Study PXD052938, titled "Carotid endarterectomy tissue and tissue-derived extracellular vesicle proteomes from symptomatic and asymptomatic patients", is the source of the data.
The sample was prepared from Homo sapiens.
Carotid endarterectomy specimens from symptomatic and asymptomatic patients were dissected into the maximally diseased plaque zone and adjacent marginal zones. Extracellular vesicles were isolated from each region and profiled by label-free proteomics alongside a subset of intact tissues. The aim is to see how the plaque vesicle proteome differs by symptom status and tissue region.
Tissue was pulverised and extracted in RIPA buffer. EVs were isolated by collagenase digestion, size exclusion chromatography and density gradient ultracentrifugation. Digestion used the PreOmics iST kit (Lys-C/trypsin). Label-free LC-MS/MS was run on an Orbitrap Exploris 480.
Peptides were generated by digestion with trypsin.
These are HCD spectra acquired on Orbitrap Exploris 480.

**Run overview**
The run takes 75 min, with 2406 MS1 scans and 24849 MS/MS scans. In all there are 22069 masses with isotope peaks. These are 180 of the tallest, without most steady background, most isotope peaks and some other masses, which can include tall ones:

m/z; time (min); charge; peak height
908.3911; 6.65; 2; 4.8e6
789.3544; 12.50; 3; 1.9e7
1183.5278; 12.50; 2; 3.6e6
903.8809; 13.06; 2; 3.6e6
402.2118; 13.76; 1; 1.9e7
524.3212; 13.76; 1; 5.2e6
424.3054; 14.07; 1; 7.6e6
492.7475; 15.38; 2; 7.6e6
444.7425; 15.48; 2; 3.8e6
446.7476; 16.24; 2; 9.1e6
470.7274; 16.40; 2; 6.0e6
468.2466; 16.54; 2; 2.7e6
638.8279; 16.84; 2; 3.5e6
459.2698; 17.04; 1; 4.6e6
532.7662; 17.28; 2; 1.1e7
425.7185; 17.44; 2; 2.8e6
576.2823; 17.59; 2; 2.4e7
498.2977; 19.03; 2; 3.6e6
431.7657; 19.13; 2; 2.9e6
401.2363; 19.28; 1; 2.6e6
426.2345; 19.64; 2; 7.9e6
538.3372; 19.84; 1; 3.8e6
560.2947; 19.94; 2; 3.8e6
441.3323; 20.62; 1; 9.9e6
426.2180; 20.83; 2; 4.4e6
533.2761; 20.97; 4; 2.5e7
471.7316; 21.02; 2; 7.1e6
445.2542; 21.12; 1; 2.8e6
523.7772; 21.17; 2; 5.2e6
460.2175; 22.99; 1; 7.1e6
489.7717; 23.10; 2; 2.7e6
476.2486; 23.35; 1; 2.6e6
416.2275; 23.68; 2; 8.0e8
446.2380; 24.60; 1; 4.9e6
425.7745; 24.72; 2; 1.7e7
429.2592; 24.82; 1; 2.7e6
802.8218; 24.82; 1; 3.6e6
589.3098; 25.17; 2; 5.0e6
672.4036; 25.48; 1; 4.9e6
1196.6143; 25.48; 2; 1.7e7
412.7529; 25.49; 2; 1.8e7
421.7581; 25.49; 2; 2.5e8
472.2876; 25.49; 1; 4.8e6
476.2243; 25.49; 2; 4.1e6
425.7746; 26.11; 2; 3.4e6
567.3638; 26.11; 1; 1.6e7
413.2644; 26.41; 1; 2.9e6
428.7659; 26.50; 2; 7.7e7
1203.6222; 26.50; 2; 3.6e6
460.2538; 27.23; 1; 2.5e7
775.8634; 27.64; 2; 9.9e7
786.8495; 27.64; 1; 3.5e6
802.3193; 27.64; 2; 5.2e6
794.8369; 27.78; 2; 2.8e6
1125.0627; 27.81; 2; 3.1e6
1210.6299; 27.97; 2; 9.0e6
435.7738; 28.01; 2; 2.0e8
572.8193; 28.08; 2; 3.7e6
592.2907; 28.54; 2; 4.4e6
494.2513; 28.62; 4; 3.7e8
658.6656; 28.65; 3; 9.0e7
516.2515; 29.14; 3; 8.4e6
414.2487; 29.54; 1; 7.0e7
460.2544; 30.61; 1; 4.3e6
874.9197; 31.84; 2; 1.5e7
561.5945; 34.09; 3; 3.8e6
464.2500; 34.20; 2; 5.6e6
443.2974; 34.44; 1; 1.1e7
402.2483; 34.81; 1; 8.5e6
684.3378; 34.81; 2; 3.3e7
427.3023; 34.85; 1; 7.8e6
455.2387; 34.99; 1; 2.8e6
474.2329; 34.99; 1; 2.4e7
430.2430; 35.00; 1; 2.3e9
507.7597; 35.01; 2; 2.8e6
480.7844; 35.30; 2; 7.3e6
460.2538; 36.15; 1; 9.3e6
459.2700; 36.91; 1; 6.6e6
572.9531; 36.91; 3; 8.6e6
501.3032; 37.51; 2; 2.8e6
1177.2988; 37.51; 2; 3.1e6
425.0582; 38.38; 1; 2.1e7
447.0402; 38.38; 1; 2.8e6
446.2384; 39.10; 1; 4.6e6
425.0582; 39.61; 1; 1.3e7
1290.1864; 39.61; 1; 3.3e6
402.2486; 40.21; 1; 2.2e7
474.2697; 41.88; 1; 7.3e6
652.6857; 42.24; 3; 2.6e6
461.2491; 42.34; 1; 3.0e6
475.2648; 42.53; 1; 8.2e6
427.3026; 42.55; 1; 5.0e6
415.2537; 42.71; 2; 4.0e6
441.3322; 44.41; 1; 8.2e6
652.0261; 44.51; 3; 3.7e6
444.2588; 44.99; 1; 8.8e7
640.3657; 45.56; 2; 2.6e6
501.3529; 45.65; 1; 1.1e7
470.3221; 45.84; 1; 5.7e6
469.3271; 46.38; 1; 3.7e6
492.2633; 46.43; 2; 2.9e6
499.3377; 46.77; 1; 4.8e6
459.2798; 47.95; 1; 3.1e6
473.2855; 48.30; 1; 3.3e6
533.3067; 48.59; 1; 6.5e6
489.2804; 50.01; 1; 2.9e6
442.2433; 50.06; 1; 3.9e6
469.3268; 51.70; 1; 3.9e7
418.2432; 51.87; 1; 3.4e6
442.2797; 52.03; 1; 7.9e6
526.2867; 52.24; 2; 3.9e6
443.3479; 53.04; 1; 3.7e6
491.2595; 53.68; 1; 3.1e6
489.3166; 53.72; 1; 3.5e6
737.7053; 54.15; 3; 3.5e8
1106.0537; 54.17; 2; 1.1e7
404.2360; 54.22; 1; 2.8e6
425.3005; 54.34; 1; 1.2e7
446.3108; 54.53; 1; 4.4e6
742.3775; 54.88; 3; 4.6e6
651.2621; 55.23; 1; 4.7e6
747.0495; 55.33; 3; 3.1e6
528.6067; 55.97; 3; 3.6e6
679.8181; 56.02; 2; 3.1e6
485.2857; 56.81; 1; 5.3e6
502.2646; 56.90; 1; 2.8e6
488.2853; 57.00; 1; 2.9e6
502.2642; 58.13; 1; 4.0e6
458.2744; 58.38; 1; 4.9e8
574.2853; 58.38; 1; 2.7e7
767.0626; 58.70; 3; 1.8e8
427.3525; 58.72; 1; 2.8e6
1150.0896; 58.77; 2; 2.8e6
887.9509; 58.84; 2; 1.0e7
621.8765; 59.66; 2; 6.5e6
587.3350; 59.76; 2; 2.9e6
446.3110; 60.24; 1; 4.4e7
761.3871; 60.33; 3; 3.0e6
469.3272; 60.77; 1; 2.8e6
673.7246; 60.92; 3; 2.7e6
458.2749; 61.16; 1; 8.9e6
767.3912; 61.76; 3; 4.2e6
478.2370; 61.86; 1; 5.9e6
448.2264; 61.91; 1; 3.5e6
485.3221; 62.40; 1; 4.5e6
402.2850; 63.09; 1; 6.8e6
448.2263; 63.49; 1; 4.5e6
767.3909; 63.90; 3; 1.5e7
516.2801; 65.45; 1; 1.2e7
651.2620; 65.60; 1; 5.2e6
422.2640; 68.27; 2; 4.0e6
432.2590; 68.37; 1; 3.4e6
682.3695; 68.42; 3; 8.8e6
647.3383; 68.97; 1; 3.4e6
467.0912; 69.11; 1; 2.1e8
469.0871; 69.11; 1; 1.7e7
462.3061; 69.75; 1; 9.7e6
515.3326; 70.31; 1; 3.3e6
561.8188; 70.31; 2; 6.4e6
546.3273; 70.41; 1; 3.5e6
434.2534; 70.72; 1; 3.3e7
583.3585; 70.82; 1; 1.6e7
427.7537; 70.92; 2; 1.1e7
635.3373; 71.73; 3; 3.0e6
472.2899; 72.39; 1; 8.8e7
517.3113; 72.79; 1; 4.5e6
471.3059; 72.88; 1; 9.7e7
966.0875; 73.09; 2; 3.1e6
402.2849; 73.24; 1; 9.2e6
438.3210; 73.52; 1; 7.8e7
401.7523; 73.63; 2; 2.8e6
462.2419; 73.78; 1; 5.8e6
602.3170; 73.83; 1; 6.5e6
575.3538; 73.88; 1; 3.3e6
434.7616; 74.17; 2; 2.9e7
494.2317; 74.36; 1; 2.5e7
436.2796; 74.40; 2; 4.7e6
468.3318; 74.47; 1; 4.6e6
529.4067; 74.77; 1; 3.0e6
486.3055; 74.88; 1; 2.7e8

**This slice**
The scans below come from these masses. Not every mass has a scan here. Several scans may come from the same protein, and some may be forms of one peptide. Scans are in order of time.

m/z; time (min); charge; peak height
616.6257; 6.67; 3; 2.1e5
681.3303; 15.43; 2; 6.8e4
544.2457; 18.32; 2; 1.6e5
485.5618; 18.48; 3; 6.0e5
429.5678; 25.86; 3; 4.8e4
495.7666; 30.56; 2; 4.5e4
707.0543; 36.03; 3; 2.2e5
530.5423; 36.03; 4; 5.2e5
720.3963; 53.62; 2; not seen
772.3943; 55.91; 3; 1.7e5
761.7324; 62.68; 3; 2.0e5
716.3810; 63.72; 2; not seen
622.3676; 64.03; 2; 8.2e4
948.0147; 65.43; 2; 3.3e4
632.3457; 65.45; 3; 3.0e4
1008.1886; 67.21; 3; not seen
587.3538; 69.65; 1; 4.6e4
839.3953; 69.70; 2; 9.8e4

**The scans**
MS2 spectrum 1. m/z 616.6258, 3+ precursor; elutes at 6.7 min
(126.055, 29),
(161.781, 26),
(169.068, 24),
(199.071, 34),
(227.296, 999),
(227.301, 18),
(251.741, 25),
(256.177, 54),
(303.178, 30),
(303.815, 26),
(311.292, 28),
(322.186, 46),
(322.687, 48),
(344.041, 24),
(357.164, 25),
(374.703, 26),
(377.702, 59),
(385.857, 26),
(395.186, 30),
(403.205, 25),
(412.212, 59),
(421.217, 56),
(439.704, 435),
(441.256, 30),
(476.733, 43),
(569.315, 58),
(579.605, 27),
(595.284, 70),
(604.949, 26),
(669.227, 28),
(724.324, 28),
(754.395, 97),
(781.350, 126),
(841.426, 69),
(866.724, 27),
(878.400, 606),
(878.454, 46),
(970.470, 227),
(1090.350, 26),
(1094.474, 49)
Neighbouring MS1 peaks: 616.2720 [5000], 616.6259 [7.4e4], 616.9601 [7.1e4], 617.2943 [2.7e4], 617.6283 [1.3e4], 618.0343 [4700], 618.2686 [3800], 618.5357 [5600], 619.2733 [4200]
Annotation: 256.177 -> b2, 303.178 -> y2, 377.702 -> b7++, 412.212 -> b8-H2O++, 421.217 -> b8++, 439.704 -> y7++, 441.256 -> b4, 476.733 -> b9-H2O++, 569.315 -> b5, 595.284 -> y4, 724.324 -> y5, 754.395 -> b7, 781.350 -> y6, 841.426 -> b8, 878.400 -> y7, 970.470 -> b9, 1094.474 -> y9
Interpretation: VRQGQGQSEPGEYEQR
Conf.: secure, 99%

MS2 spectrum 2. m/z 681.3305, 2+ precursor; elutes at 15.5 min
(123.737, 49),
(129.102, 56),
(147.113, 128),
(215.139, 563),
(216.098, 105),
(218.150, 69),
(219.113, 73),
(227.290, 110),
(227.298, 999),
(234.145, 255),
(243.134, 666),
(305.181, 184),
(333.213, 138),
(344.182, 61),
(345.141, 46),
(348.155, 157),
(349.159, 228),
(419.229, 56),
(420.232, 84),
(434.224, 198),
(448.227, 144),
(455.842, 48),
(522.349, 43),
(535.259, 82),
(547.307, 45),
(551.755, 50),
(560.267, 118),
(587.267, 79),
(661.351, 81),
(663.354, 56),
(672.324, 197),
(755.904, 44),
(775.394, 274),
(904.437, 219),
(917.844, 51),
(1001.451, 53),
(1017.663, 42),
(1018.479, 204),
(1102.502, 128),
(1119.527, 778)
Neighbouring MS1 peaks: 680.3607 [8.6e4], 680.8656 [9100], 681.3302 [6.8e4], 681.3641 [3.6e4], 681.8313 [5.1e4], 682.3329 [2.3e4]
Annotation: 129.102 -> y1-H2O, 147.113 -> y1, 215.139 -> a2, 216.098 -> int(TN), 218.150 -> y2, 243.134 -> b2, 305.181 -> y3, 344.182 -> b3, 345.141 -> int(ETN), 434.224 -> y4, 547.307 -> y5, 551.755 -> y10-NH3++, 560.267 -> y10++, 587.267 -> b5, 661.351 -> y6, 672.324 -> parent-H2O++, 775.394 -> y7, 904.437 -> y8, 1001.451 -> y9-NH3, 1018.479 -> y9, 1102.502 -> y10-NH3, 1119.527 -> y10
Interpretation: IETNENNLESAK
Conf.: secure, 99%

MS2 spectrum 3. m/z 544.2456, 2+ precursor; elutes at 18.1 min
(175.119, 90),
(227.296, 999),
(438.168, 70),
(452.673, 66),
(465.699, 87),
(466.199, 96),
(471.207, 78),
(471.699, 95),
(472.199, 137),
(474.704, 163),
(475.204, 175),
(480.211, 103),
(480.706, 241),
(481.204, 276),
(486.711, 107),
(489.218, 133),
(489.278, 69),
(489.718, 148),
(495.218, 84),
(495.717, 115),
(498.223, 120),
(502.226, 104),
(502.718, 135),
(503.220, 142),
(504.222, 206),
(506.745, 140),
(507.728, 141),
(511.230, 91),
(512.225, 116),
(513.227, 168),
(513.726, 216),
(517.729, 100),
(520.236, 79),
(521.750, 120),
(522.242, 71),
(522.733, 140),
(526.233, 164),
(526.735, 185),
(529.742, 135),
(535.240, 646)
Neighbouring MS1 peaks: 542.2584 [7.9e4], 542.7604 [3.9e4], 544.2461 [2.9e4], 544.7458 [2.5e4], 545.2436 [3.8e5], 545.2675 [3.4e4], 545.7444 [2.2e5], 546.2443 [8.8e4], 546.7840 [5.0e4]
Annotation: no assignments
Interpretation: unassigned

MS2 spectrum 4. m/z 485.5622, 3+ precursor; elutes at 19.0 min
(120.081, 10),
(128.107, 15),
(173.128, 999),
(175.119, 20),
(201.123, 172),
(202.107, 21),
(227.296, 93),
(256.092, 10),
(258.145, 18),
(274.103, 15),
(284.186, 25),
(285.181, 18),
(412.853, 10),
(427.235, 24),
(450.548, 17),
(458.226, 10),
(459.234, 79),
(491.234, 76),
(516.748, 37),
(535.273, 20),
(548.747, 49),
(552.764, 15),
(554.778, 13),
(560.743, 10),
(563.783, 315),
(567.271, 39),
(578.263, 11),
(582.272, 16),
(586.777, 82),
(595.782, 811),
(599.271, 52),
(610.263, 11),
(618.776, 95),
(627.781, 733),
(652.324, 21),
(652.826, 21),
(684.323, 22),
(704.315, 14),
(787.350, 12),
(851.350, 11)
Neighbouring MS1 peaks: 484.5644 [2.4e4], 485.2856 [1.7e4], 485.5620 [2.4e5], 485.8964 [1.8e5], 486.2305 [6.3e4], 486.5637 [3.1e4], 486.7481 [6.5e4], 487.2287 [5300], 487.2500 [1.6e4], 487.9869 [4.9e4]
Annotation: 173.128 -> a2, 175.119 -> y1, 201.123 -> b2, 256.092 -> int(GTD-H2O), 258.145 -> b3, 274.103 -> int(GTD), 459.234 -> y7-CH4SO++, 491.234 -> y7++, 516.748 -> y8-CH4SO++, 548.747 -> y8++, 567.271 -> y9-CH4SO++, 595.782 -> y10-CH4SO++, 599.271 -> y9++, 618.776 -> y10-H2O++, 627.781 -> y10++, 652.324 -> y11-CH4SO++, 652.826 -> y11-CH4SO++ M+1, 684.323 -> y11++, 704.315 -> y5-NH3, 851.350 -> y6-NH3
Interpretation: SLGTDLM[+15.9949]NEM[+15.9949]RR
Conf.: secure, 99%

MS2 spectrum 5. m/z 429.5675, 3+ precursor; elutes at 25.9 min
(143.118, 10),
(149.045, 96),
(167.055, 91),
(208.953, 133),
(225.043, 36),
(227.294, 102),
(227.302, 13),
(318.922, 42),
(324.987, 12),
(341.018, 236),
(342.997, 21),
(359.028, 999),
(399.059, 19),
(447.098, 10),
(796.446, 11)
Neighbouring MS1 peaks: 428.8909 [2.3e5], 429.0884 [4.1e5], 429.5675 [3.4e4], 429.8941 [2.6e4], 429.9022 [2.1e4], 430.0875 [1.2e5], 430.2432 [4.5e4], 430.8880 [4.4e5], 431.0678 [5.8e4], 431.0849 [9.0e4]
Annotation: 796.446 -> y6
Interpretation: VDYILVYHHK
Conf.: uncertain, 60%

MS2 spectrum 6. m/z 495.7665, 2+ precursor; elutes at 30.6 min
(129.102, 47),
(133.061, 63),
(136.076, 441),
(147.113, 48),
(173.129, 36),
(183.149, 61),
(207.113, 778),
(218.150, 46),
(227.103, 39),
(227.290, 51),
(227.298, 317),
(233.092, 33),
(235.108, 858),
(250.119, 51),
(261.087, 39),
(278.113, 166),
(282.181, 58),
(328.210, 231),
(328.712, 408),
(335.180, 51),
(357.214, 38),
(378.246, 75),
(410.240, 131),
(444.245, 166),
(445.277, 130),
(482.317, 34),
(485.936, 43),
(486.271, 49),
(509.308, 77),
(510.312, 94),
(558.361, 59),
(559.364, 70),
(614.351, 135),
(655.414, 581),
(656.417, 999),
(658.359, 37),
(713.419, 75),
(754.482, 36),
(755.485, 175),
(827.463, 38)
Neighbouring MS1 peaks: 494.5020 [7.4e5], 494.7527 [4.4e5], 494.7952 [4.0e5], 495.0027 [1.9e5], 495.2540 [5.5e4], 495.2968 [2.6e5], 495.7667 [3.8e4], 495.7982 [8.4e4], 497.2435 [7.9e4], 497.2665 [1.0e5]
Annotation: 129.102 -> y1-H2O, 136.076 -> imm Y, 147.113 -> y1, 218.150 -> y2, 250.119 -> a2, 261.087 -> b2-NH3, 278.113 -> b2, 357.214 -> y7++, 444.245 -> y4, 614.351 -> y6, 713.419 -> y7, 827.463 -> y8
Interpretation: YNVGLPEAK
Conf.: probable, 95%

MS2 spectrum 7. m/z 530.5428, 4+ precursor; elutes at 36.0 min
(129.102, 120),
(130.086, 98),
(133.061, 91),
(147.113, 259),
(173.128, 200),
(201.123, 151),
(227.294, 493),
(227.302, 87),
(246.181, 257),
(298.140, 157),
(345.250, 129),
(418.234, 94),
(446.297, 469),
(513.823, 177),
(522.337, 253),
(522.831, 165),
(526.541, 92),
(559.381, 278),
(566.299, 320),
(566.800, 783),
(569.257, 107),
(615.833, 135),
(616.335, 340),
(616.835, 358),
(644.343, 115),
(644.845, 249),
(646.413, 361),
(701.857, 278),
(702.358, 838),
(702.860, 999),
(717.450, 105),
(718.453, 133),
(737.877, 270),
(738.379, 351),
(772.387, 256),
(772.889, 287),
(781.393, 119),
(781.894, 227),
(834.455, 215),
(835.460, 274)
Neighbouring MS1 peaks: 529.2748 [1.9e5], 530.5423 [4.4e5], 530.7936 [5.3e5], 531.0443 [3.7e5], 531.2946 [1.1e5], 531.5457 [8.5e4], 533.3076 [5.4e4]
Annotation: 129.102 -> y1-H2O, 130.086 -> y1-NH3, 147.113 -> y1, 173.128 -> y3++, 246.181 -> y2, 298.140 -> int(PEA), 345.250 -> y3, 446.297 -> y4, 559.381 -> y5, 566.299 -> b11++, 569.257 -> int(PEAVGD), 615.833 -> b12++, 644.343 -> b13++, 646.413 -> y6, 701.857 -> b14++, 717.450 -> y7, 834.455 -> b8
Interpretation: GRVSVPTHPEAVGDASLTVVK
Conf.: secure, 99%

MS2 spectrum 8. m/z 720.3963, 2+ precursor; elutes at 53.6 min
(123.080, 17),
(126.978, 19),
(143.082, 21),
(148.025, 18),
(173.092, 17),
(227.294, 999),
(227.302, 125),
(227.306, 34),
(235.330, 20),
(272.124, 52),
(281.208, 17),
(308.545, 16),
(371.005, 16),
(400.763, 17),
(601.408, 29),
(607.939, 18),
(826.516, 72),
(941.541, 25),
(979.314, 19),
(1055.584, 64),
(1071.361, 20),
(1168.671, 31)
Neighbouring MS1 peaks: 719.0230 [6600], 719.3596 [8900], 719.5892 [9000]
Annotation: 143.082 -> b2, 272.124 -> b3, 601.408 -> y5, 826.516 -> y7, 941.541 -> y8, 1055.584 -> y9, 1168.671 -> y10
Interpretation: AAELNDPQSILLR
Conf.: secure, 99%

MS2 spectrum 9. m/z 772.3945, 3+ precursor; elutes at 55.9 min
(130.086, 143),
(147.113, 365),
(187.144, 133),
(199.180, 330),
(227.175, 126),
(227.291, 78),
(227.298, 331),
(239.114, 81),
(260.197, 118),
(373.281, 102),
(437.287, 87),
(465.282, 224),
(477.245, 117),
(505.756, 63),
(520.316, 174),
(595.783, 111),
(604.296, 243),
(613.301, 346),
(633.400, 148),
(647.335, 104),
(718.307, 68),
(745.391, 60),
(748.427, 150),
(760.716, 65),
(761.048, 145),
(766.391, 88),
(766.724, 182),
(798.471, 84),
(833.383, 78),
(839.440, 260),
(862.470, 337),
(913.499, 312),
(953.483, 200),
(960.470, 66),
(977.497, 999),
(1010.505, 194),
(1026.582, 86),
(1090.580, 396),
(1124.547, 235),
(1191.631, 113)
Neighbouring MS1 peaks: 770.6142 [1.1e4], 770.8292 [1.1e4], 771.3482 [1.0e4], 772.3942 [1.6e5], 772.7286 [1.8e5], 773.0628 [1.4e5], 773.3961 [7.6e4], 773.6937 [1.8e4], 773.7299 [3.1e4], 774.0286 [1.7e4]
Annotation: 130.086 -> y1-NH3, 147.113 -> y1, 187.144 -> y3++, 199.180 -> a2, 227.175 -> b2, 239.114 -> int(TH), 260.197 -> y2, 373.281 -> y3, 437.287 -> a4, 465.282 -> b4, 477.245 -> b8++, 505.756 -> b9++, 520.316 -> y4, 604.296 -> b11-H2O++, 613.301 -> b11++, 633.400 -> y5, 748.427 -> y6, 766.391 -> parent-H2O+++, 766.724 -> parent-NH3+++, 798.471 -> y7-CH4SO, 833.383 -> b15-NH3++, 839.440 -> b7, 862.470 -> y7, 913.499 -> y8-CH4SO, 953.483 -> b8, 960.470 -> y8-NH3, 977.497 -> y8, 1010.505 -> b9, 1026.582 -> y9-CH4SO, 1090.580 -> y9, 1124.547 -> b10, 1191.631 -> y10
Interpretation: IITHP[+15.9949]NFNGNTLDNDIM[+15.9949]LIK
Conf.: favoured, 70%

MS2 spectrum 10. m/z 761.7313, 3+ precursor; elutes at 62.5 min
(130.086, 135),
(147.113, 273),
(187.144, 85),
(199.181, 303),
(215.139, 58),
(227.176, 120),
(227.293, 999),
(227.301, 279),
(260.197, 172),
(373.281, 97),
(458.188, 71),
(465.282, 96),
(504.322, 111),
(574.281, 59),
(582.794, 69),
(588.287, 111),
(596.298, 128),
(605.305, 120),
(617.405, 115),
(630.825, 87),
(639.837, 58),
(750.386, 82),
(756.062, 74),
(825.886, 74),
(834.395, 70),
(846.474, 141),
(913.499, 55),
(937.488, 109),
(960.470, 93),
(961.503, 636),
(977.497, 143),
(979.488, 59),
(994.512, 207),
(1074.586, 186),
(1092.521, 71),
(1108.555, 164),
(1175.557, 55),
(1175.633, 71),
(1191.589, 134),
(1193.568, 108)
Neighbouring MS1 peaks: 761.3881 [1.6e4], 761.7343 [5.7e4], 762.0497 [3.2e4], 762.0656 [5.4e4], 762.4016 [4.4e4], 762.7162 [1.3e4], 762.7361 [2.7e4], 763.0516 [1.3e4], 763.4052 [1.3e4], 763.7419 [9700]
Annotation: 130.086 -> y1-NH3, 147.113 -> y1, 187.144 -> y3++, 199.181 -> a2, 215.139 -> int(IT), 227.176 -> b2, 260.197 -> y2, 373.281 -> y3, 458.188 -> int(LDND), 465.282 -> b4, 504.322 -> y4, 596.298 -> b11-H2O++, 605.305 -> b11++, 617.405 -> y5, 756.062 -> parent-NH3+++, 846.474 -> y7, 937.488 -> b8, 961.503 -> y8, 994.512 -> b9, 1074.586 -> y9, 1108.555 -> b10, 1175.633 -> y10, 1191.589 -> b11-H2O
Interpretation: IITHPNFNGNTLDNDIMLIK
Conf.: secure, 99%

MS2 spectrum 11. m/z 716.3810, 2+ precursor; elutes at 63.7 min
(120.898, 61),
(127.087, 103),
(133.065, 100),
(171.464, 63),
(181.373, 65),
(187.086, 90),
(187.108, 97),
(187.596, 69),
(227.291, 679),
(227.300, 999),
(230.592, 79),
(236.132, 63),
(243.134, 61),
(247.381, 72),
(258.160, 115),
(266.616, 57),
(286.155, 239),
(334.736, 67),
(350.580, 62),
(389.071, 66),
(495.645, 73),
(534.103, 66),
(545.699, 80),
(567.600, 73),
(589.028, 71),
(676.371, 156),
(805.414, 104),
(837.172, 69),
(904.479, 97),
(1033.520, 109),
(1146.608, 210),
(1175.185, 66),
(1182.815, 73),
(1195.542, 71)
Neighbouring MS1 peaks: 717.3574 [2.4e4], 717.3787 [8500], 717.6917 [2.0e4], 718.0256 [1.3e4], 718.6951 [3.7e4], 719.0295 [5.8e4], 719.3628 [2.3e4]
Annotation: 258.160 -> a2, 286.155 -> b2, 676.371 -> y6, 805.414 -> y7, 904.479 -> y8, 1033.520 -> y9, 1146.608 -> y10
Interpretation: VWLEVEP[+15.9949]VGM[+15.9949]LK
Conf.: outside chance, 35%

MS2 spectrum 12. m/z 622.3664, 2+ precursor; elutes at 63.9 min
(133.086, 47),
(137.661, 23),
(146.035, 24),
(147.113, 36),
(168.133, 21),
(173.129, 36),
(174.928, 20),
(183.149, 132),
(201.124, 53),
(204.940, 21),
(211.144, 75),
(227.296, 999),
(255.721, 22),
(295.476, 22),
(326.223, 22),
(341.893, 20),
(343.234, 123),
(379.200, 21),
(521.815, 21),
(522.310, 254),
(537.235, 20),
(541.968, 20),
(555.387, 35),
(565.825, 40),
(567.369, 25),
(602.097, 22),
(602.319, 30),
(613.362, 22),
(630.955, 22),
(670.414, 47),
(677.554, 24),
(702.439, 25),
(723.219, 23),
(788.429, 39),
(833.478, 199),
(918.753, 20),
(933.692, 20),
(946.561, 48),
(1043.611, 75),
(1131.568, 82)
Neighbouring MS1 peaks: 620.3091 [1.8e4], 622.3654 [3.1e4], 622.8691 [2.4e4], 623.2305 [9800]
Annotation: 147.113 -> y1, 173.129 -> a2, 201.124 -> b2, 343.234 -> y3, 522.310 -> y9++, 555.387 -> y5, 565.825 -> y10++, 602.319 -> int(PIYN[+0.9840]L), 613.362 -> parent-H2O++, 670.414 -> y6, 833.478 -> y7, 946.561 -> y8, 1043.611 -> y9
Interpretation: LSPIYN[+0.9840]LVPVK
Conf.: secure, 99%

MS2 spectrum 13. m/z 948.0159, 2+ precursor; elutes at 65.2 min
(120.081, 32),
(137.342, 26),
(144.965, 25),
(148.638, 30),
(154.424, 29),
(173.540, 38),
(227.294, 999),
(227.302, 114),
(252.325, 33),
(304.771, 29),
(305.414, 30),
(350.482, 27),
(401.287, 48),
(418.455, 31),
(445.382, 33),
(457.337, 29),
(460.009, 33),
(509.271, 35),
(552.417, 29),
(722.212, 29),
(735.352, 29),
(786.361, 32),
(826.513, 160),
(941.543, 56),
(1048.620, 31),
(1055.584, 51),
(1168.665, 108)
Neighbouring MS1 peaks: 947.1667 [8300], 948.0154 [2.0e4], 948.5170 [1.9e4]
Compared with scan 8, the neutral mass is about 455.24 Da heavier. Shared peaks include scan 8's y7, y8, y9 and y10.
Annotation: 401.287 -> y3, 509.271 -> b6-H2O, 826.513 -> y7, 941.543 -> y8, 1055.584 -> y9, 1168.665 -> y10
Interpretation: GPITSAAELNDPQSILLR
Conf.: probable, 90%

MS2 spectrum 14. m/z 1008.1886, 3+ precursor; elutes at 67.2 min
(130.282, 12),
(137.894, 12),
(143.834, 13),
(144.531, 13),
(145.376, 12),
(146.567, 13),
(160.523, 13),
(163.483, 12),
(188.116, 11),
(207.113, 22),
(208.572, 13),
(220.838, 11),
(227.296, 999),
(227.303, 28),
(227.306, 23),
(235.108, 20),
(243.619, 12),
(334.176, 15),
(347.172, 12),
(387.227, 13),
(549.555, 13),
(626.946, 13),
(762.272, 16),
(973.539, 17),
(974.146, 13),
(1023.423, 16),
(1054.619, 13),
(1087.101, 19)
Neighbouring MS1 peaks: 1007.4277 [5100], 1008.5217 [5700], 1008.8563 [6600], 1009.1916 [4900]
Annotation: 207.113 -> a2, 235.108 -> b2, 334.176 -> b3, 973.539 -> y20++, 1087.101 -> y23++
Interpretation: SFVASNDEGVATVGLVSSTGPGGDRVLFVGK
Conf.: uncertain, 60%

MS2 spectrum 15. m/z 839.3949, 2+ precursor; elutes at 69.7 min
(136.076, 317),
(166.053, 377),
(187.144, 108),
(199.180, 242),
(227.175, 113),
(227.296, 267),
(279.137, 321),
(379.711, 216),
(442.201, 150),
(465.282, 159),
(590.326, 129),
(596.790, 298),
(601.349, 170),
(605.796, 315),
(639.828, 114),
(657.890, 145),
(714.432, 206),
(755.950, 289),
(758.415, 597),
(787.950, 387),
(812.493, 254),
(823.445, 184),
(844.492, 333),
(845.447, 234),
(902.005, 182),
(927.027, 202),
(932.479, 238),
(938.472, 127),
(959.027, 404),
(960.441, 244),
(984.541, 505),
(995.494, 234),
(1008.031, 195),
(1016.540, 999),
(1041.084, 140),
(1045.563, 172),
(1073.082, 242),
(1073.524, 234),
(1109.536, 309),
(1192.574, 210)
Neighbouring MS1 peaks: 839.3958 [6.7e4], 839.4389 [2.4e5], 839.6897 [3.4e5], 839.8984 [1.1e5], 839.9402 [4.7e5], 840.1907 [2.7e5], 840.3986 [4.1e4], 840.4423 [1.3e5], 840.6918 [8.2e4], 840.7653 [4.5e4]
Annotation: 136.076 -> imm Y, 166.053 -> y1, 279.137 -> y2, 442.201 -> y3, 960.441 -> b8, 1073.524 -> b9
Interpretation: RAEDYPIDLYYLM[+15.9949]
Conf.: favoured, 80%

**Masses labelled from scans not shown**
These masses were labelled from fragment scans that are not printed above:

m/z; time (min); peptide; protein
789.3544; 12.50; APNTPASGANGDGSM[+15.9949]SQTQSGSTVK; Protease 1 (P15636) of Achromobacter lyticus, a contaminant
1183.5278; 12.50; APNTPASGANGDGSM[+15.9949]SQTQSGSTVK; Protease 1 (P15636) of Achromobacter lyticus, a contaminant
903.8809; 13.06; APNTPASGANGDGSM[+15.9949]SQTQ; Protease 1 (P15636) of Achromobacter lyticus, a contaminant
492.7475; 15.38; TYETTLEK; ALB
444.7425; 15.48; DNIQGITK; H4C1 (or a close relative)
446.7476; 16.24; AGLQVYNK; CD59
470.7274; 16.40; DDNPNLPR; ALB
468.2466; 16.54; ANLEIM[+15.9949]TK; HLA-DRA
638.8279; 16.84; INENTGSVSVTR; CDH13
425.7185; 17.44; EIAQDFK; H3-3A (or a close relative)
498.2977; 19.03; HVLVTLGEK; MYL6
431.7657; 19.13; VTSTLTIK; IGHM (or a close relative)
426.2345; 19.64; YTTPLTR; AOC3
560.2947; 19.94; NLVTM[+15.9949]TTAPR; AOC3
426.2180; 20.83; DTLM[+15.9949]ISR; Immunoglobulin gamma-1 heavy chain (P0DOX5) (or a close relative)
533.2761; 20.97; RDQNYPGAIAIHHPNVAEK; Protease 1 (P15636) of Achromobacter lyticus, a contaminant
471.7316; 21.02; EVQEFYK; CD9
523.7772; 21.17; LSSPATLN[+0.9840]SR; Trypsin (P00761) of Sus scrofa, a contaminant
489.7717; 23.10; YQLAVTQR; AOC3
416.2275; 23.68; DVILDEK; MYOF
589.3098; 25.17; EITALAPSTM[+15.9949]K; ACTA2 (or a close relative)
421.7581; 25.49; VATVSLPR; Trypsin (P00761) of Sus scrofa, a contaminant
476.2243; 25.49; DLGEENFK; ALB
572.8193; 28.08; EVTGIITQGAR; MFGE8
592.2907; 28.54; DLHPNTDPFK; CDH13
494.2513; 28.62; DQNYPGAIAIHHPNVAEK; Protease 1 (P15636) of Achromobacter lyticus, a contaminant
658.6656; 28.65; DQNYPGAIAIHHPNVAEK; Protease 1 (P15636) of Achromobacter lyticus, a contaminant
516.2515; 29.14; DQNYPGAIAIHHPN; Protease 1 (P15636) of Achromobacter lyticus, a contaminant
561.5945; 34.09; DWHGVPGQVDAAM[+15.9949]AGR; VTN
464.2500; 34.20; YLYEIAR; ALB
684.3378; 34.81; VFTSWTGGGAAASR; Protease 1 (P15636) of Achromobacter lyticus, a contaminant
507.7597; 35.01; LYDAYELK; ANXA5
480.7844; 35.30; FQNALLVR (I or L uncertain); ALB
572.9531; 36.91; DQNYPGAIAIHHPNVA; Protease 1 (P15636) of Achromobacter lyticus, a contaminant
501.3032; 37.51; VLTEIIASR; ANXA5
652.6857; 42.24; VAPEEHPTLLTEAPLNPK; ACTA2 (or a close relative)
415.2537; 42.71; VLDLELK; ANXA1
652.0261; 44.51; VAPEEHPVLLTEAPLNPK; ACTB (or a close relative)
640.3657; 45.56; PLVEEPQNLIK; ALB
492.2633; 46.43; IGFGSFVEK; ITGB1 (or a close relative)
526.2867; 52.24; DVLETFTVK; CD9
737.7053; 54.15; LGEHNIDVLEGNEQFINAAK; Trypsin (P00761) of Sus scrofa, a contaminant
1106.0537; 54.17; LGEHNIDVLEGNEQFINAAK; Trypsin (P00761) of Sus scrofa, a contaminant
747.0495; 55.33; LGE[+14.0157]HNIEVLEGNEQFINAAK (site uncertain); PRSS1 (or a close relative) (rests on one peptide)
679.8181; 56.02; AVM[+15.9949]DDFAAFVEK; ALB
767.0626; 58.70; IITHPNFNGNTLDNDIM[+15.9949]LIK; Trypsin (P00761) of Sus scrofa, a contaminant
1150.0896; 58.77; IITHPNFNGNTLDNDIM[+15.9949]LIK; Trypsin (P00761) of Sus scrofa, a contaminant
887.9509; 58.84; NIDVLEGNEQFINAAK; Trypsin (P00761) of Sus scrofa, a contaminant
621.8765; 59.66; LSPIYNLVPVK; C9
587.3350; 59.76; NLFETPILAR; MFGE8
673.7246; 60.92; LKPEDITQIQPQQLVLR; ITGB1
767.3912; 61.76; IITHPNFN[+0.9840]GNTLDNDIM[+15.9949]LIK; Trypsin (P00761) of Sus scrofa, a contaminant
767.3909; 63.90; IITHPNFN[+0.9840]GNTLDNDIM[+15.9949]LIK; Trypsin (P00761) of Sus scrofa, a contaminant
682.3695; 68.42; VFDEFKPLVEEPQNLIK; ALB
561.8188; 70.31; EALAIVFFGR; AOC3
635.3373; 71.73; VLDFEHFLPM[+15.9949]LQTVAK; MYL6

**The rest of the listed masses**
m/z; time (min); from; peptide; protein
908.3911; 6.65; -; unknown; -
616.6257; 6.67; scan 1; VRQGQGQSEPGEYEQR; MCAM
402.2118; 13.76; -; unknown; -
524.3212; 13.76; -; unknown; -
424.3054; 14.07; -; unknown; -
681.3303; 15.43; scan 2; IETNENNLESAK; CKAP4
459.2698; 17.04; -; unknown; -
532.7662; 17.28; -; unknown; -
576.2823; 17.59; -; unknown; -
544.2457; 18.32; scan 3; unknown; -
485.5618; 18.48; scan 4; SLGTDLM[+15.9949]NEM[+15.9949]RR; ITGB1
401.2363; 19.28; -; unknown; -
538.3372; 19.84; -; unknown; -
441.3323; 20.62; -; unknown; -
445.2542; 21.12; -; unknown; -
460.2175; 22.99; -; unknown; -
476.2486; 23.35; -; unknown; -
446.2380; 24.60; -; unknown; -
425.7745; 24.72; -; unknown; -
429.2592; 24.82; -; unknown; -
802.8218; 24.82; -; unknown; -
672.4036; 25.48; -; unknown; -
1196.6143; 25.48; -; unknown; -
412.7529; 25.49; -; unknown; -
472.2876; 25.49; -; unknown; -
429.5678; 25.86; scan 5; VDYILVYHHK (uncertain); ANO1, if the peptide is right
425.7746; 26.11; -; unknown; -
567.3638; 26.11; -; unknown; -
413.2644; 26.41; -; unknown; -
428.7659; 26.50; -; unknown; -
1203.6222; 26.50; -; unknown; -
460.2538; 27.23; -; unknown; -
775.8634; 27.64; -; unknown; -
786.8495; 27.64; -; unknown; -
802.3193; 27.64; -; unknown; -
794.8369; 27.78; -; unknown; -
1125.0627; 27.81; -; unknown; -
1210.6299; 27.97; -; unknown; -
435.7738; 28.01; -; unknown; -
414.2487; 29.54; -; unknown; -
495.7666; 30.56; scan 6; YNVGLPEAK; ITGA2
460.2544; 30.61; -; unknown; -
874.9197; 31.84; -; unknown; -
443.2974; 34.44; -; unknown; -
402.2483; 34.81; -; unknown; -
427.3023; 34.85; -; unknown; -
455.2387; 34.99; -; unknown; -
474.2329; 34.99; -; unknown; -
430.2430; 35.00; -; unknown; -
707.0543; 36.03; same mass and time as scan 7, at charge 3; GRVSVPTHPEAVGDASLTVVK; VCAN
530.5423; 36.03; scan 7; GRVSVPTHPEAVGDASLTVVK; VCAN
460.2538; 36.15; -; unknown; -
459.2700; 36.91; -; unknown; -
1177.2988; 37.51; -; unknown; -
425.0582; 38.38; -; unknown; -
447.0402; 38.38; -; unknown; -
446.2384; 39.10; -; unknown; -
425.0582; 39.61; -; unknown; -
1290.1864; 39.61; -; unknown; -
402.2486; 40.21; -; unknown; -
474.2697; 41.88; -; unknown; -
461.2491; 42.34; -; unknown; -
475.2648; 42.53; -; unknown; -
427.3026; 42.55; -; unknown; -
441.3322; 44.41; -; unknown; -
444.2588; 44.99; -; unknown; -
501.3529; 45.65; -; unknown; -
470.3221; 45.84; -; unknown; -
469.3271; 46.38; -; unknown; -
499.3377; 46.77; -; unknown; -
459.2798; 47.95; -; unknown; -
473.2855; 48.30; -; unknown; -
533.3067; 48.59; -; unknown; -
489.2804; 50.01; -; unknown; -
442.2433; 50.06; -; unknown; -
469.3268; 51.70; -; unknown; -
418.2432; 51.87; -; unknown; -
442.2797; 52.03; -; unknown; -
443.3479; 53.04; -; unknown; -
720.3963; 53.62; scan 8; AAELNDPQSILLR; ENG
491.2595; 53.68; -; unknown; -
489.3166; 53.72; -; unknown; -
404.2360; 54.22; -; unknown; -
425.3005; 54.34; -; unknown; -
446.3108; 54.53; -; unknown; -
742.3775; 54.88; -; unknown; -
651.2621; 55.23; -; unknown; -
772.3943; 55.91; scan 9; IITHP[+15.9949]NFNGNTLDNDIM[+15.9949]LIK (uncertain); Trypsin (P00761) of Sus scrofa, a contaminant, if the peptide is right
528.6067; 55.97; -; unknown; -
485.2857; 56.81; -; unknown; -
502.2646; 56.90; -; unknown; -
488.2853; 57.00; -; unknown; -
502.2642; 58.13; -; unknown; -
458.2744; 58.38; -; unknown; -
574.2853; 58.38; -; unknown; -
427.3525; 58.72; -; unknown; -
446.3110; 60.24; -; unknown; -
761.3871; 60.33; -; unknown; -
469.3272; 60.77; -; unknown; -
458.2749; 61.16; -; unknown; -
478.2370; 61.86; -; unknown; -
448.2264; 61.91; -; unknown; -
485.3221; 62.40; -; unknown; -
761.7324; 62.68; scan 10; IITHPNFNGNTLDNDIMLIK; Trypsin (P00761) of Sus scrofa, a contaminant
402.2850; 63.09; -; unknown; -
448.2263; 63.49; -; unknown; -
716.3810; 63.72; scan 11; VWLEVEP[+15.9949]VGM[+15.9949]LK (only a guess); MCAM, if the peptide is right
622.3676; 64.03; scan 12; LSPIYN[+0.9840]LVPVK; C9
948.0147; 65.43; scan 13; GPITSAAELNDPQSILLR; ENG
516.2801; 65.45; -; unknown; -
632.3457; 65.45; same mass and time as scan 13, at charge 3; GPITSAAELNDPQSILLR; ENG
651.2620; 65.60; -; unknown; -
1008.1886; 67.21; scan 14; SFVASNDEGVATVGLVSSTGPGGDRVLFVGK (uncertain); PLXNB2, if the peptide is right
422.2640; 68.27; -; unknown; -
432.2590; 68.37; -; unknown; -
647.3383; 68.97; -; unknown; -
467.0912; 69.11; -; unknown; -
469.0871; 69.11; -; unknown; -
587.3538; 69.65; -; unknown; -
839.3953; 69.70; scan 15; RAEDYPIDLYYLM[+15.9949] (uncertain); ITGB1, if the peptide is right
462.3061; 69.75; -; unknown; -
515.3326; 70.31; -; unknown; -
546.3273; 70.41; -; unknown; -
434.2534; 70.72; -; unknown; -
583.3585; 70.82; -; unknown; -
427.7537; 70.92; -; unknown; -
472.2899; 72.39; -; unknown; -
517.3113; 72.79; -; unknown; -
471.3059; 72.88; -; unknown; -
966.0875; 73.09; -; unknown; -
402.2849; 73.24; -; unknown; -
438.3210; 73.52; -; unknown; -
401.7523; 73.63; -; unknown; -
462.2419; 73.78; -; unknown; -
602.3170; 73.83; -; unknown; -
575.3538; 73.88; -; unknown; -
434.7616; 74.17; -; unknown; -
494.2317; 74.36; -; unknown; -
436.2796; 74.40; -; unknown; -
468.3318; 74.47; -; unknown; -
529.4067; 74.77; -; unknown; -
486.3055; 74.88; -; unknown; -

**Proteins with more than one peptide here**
- Scans 8 and 13: 2 peptides of Endoglin (ENG, P17813). These scans cover residues 154-171 of its 658 residues.